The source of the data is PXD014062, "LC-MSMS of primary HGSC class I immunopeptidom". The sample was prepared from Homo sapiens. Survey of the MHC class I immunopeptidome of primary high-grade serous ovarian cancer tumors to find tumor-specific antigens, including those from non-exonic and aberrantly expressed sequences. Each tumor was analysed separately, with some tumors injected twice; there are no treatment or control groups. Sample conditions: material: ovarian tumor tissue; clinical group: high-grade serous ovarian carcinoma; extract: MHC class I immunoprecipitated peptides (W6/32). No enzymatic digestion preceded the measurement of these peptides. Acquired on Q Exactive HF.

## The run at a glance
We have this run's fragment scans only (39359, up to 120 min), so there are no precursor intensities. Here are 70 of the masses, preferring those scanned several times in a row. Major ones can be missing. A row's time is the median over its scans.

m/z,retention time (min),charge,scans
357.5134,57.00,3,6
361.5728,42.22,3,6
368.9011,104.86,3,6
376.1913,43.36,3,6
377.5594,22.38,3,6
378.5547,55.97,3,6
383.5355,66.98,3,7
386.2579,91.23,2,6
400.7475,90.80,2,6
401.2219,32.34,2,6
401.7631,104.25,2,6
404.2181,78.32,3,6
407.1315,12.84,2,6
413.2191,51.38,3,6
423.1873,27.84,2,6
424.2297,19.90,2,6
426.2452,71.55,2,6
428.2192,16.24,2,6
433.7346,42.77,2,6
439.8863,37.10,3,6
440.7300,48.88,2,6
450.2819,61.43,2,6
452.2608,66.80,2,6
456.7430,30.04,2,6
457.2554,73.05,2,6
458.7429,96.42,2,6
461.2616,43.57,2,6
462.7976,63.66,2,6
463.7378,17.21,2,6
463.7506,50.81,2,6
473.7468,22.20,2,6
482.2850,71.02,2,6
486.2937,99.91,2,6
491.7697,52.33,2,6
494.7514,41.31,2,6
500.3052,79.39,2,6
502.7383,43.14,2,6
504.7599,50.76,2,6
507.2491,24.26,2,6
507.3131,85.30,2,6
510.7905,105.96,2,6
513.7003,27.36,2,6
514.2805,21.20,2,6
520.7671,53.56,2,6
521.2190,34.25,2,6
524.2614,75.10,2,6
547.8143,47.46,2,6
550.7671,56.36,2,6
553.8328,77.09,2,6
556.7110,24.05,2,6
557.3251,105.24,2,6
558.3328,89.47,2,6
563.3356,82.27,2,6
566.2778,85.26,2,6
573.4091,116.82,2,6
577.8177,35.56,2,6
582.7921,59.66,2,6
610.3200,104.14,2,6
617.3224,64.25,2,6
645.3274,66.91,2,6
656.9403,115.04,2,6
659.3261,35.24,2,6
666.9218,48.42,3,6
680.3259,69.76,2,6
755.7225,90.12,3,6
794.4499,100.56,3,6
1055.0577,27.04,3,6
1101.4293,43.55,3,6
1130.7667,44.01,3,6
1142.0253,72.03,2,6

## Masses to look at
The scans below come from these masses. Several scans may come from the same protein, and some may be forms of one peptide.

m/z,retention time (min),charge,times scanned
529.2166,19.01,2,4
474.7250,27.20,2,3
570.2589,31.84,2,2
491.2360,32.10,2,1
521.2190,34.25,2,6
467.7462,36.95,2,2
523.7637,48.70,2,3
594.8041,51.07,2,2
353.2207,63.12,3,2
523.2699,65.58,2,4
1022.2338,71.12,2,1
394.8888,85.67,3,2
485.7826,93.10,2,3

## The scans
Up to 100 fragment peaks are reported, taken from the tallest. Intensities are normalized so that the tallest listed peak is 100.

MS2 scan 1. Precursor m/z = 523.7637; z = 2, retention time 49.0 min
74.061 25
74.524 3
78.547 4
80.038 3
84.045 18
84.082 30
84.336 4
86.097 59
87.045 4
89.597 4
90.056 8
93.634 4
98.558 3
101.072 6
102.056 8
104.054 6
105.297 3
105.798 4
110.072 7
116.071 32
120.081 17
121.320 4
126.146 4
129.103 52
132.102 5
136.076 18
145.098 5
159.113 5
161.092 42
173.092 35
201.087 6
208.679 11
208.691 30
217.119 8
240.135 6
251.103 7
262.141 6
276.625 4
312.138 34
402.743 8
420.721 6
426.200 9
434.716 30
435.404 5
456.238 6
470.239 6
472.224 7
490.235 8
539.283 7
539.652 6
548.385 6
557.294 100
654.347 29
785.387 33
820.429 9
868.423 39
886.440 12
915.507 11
Ranked matches:
* KEADLPMTAA, 99%
Annotation:
immonium T	74.061
immonium E-H2O	84.045
immonium K-NH3	84.082
immonium L/I	86.097
y1	90.056
immonium E	102.056
immonium M	104.054
int TA-CO	145.098
y2	161.092
int TA	173.092
int EA	201.087
b2-H2O	240.135
y3	262.141
b4-H2O	426.200
b8-H2O²⁺	434.716
b9-H2O²⁺	470.239
y5-H2O	472.224
y5	490.235
b5-H2O	539.283
b5	557.294
b6	654.347
b7	785.387
b8-H2O	868.423
b8	886.440

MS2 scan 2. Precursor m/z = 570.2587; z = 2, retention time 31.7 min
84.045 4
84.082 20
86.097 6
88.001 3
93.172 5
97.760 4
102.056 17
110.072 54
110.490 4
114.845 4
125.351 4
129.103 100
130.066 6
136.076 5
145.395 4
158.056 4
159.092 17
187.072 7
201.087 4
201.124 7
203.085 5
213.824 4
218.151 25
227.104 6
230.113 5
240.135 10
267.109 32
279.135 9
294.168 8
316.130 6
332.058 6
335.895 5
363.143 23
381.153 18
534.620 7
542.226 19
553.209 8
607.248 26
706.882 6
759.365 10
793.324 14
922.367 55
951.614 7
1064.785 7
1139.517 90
Ranked matches:
* HENPEWEKA, 99%
Annotation:
immonium E-H2O	84.045
immonium K-NH3	84.082
immonium E	102.056
immonium H	110.072
immonium W	159.092
y2-NH3	201.124
y2	218.151
int PE	227.104
b2	267.109
int EW	316.130
b3-H2O	363.143
b3	381.153
int PEWE	542.226
b5	607.248
y6	759.365
b6	793.324
b7	922.367
parent	1139.517

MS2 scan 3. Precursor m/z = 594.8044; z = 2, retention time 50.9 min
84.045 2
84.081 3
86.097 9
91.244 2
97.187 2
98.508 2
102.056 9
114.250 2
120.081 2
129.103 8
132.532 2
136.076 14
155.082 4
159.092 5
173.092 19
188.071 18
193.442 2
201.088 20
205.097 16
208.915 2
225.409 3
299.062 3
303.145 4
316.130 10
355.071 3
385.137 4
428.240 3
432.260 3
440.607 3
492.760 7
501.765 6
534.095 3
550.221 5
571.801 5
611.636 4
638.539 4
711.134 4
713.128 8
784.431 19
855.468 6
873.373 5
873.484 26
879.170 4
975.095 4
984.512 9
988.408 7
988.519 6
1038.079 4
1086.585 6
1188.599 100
Ranked matches:
* AEDLRAKAEW, 99%
Annotation:
immonium E-H2O	84.045
immonium K-NH3	84.081
immonium L/I	86.097
immonium E	102.056
immonium W	159.092
a2	173.092
b2	201.088
y1	205.097
y2-H2O	316.130
b8²⁺	428.240
b9²⁺	492.760
b7	784.431
b8	855.468
b9	984.512
y8	988.519
parent	1188.599

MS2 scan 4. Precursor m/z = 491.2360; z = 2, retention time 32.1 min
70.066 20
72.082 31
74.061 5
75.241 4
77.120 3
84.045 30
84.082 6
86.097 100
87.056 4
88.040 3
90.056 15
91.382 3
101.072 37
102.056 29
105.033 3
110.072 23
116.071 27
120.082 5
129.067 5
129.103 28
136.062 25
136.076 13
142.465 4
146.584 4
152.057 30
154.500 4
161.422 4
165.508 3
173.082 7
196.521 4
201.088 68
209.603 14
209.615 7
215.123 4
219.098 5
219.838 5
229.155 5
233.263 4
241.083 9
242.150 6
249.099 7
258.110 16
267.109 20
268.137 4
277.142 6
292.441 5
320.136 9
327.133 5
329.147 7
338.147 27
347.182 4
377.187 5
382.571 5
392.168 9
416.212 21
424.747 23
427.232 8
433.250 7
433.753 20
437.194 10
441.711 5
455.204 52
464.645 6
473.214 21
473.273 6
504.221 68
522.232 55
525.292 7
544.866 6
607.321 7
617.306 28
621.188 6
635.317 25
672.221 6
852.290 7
Ranked matches:
* HEAPSLQEA, 99%
Annotation:
immonium P	70.066
immonium E-H2O	84.045
immonium L/I	86.097
y1	90.056
immonium Q	101.072
immonium E	102.056
immonium H	110.072
y2-H2O	201.088
y2	219.098
int LQ	242.150
b2-H2O	249.099
int QE	258.110
b2	267.109
b3-H2O	320.136
y3-H2O	329.147
b3	338.147
b5-H2O	504.221
b5	522.232
a6	607.321
b6-H2O	617.306
b6	635.317

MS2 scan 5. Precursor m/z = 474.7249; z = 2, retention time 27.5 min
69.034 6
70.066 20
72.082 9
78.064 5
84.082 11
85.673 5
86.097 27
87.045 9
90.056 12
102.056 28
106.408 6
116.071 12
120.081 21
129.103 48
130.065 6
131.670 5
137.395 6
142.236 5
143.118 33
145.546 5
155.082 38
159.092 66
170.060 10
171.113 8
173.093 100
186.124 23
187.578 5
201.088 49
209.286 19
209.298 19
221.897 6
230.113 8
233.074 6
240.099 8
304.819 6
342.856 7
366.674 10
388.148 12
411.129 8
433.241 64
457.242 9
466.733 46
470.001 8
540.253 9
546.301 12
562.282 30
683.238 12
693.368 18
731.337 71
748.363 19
Ranked matches:
* AEWEGKGTA, 98%
Annotation:
immonium K-NH3	84.082
y1	90.056
immonium E	102.056
immonium W	159.092
a2	173.093
int GK	186.124
b2	201.088
y3-H2O	230.113
y5	433.241
y6	562.282
y7-NH3	731.337
y7	748.363

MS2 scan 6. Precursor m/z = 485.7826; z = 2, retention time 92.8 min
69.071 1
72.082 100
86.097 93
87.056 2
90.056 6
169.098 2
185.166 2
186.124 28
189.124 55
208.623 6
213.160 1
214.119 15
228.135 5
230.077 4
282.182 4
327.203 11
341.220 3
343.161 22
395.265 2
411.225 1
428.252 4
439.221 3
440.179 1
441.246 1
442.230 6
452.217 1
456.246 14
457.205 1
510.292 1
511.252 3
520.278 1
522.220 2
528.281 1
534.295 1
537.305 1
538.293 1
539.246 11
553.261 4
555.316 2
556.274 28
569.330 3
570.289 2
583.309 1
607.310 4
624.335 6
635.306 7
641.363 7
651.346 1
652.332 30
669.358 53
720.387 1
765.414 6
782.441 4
Ranked matches:
* NVIDNLIVA, 99%
Annotation:
immonium V	72.082
immonium L/I	86.097
a1	87.056
y1	90.056
int VI-CO	185.166
a2	186.124
y2	189.124
int VI	213.160
b2	214.119
int NL	228.135
int DN	230.077
b3	327.203
int NLI	341.220
int IDN	343.161
b4	442.230
int IDNL	456.246
a5	528.281
b5-NH3	539.246
b5	556.274
a6	641.363
b6-H2O	651.346
b6-NH3	652.332
b6	669.358
b7-NH3	765.414
b7	782.441

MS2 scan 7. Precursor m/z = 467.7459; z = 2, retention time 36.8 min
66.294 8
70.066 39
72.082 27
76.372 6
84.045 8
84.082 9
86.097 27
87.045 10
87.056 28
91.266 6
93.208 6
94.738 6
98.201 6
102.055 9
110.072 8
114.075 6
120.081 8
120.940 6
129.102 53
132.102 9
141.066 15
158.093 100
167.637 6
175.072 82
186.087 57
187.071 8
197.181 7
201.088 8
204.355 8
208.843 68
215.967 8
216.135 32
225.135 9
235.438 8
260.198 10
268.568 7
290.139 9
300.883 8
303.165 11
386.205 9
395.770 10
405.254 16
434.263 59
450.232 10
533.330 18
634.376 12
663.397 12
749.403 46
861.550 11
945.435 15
Ranked matches:
* NADTVSSKL, 98%
Annotation:
immonium V	72.082
immonium K-NH3	84.082
immonium L/I	86.097
a1	87.056
y1	132.102
a2	158.093
int SS	175.072
b2	186.087
int AD	187.071
int SK	216.135
y2	260.198
int SSK	303.165
y4	434.263
y5	533.330
y6	634.376
y7	749.403

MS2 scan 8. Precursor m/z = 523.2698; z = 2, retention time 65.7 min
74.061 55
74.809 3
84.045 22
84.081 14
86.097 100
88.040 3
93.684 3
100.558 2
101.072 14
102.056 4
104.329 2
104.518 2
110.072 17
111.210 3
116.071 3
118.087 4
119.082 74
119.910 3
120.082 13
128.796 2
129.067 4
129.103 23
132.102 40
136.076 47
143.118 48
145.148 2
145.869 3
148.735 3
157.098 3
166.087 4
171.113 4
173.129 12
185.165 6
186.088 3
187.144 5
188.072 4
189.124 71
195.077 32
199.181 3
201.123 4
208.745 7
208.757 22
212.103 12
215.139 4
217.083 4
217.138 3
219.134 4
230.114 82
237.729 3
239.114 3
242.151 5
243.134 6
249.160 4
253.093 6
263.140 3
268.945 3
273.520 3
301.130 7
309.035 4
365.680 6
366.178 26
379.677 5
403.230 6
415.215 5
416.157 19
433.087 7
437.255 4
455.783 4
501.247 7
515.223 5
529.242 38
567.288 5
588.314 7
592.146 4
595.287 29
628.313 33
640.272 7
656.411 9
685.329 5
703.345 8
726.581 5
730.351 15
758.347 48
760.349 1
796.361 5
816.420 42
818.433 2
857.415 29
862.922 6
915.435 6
Ranked matches:
* TQIDHYVGI, 99%
Annotation:
a1	74.061
immonium Q-NH3	84.045
immonium L/I	86.097
immonium D	88.040
immonium Q	101.072
immonium H	110.072
int VG-CO	129.103
y1	132.102
immonium Y	136.076
int VG	157.098
y2-H2O	171.113
y2	189.124
b2-H2O	212.103
b2	230.114
int QI	242.151
int DH	253.093
int YV	263.140
int HY	301.130
int IDH	366.178
b6²⁺	379.677
int DHY	416.157
int DHYV	515.223
int IDHY	529.242
a5	567.288
y5	588.314
b5	595.287
y6-H2O	685.329
y6	703.345
a6	730.351
b6	758.347
y7	816.420
b7	857.415

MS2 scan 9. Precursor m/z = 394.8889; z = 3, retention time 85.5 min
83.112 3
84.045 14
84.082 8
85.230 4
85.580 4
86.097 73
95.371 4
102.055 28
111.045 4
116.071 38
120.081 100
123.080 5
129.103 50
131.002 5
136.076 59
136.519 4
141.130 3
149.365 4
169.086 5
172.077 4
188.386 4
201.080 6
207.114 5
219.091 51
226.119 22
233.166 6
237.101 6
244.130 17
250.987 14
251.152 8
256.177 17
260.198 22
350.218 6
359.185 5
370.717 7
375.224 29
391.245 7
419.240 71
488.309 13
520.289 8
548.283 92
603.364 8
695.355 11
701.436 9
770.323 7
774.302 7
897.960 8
Ranked matches:
* RVYEFLDKL, 99%
Annotation:
immonium E-H2O	84.045
immonium K-NH3	84.082
immonium L/I	86.097
immonium E	102.055
immonium F	120.081
immonium Y	136.076
int DK	244.130
b2	256.177
y2	260.198
y3	375.224
a3	391.245
b3	419.240
y4	488.309
a4	520.289
b4	548.283
b5	695.355

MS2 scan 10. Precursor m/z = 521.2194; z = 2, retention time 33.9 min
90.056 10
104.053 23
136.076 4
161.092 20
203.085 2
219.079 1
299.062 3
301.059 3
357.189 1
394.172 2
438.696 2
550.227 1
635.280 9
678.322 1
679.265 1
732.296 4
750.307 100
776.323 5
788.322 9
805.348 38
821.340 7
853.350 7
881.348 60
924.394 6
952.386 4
Ranked matches:
* AERYDDMAA, 99%
Annotation:
y1	90.056
immonium M	104.053
immonium Y	136.076
y2	161.092
int MA	203.085
b3	357.189
int RYDD	550.227
b5	635.280
b6-H2O	732.296
b6	750.307
a7	853.350
b7	881.348
a8	924.394
b8	952.386

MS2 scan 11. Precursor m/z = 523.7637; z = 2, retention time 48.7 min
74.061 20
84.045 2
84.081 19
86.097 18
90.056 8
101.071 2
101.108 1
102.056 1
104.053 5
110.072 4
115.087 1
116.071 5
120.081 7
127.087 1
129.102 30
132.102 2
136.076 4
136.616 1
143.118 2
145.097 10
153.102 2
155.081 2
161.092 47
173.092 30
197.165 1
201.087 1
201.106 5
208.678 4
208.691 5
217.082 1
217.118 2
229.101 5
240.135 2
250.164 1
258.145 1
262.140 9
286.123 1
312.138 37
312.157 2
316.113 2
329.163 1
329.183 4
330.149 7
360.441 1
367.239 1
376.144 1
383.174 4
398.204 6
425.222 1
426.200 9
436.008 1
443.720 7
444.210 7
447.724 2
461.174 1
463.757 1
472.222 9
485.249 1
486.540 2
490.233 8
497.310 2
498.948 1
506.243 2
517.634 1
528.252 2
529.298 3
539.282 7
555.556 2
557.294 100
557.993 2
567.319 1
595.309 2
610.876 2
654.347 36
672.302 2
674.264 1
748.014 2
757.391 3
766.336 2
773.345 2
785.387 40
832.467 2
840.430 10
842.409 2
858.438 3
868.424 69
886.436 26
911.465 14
The same precursor as scan 1 and at about the same time. The peaks in common include scan 1's b5, b6, b7, b8, y1, y2, y3 and y5.
Ranked matches:
* KEADLPMTAA, 99%
Annotation:
immonium T	74.061
immonium E-H2O	84.045
immonium K-NH3	84.081
immonium L/I	86.097
y1	90.056
a1	101.108
immonium E	102.056
immonium M	104.053
int TA-CO	145.097
int TA-H2O	155.081
y2	161.092
int TA	173.092
int EA	201.087
int PM-CO	201.106
int PM	229.101
b2-H2O	240.135
b2	258.145
y3	262.140
int PMT-H2O	312.138
b3-NH3	312.157
int EAD	316.113
b3	329.183
int PMT	330.149
b4-H2O	426.200
b8²⁺	443.720
b4	444.210
y5-H2O	472.222
y5	490.233
a5	529.298
b5-H2O	539.282
b5	557.294
b6	654.347
a7	757.391
b7	785.387
a8	858.438
b8-H2O	868.424
b8	886.436

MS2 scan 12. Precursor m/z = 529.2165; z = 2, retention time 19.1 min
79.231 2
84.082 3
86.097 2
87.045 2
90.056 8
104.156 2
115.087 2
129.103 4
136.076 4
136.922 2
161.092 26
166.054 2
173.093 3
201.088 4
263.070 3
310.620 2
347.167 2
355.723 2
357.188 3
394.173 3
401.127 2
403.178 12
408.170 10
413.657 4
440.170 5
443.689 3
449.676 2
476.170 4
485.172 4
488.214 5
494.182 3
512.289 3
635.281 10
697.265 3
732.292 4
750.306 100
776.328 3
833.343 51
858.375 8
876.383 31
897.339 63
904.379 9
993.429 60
Against scan 10, this peptide measures about 15.99 Da heavier. Recurring here: that scan's b3, b5, b6, y1 and y2. Shifted by that mass: that scan's b7 to 897.339.
Ranked matches:
* AERYDDM(+15.99)AA, 99%
Annotation:
y1	90.056
immonium Y	136.076
y2	161.092
a2	173.093
b2	201.088
int DM(+15.99)	263.070
b3	357.188
b7-H2O²⁺	440.170
b5	635.281
b6-H2O	732.292
b6	750.306
b7-CH4SO	833.343
b7	897.339
b8-CH4SO	904.379

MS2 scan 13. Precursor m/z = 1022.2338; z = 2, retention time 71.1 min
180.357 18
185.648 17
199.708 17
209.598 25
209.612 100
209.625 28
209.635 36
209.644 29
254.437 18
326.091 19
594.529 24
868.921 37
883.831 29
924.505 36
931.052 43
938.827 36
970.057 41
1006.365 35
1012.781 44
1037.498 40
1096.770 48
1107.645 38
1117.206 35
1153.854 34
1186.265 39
Ranked matches: none found

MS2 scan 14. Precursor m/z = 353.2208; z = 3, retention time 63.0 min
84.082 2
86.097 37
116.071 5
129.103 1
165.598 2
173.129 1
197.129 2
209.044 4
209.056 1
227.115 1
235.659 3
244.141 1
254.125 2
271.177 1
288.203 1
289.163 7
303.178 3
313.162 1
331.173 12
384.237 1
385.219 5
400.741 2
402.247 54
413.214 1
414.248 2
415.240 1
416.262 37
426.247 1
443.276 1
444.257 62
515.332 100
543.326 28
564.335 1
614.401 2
Ranked matches:
* SRSLVLNRL, 99%
Annotation:
immonium L/I	86.097
b2-NH3	227.115
b2	244.141
y2-NH3	271.177
y2	288.203
a3	303.178
b3-H2O	313.162
b3	331.173
y3-H2O	384.237
y3-NH3	385.219
y3	402.247
a4	416.262
b4-H2O	426.247
b4	444.257
y4	515.332
b5	543.326
y5	614.401

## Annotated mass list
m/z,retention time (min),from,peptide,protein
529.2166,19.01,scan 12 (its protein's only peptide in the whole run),AERYDDM(+15.99)AA,YWHAZ (or a close relative) (rests on one peptide)
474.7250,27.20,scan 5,AEWEGKGTA,WDR26
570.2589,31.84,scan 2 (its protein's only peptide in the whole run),HENPEWEKA,LENG8 (rests on one peptide)
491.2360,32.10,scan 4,HEAPSLQEA,ZC3H3
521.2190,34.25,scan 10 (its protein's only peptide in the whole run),AERYDDMAA,YWHAZ (or a close relative) (rests on one peptide)
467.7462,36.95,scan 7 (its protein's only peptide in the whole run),NADTVSSKL,AP2B1 (rests on one peptide)
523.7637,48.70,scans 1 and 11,KEADLPMTAA,DCAF1
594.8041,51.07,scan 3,AEDLRAKAEW,WDR26
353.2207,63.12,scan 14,SRSLVLNRL,ZC3H3
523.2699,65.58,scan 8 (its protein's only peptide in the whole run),TQIDHYVGI,RTN3 (rests on one peptide)
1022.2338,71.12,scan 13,not assigned,-
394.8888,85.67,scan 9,RVYEFLDKL,PSMD3
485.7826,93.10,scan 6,NVIDNLIVA,ILF2

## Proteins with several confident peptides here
- Scans 3 and 5: 2 peptides of WD repeat-containing protein 26 (WDR26, Q9H7D7). These scans cover residues 262-277 of its 661 residues.
- Scans 4 and 14: 2 peptides of Zinc finger CCCH domain-containing protein 3 (ZC3H3, Q8IXZ2). These scans cover residues 571-579 and 888-896 of its 948 residues.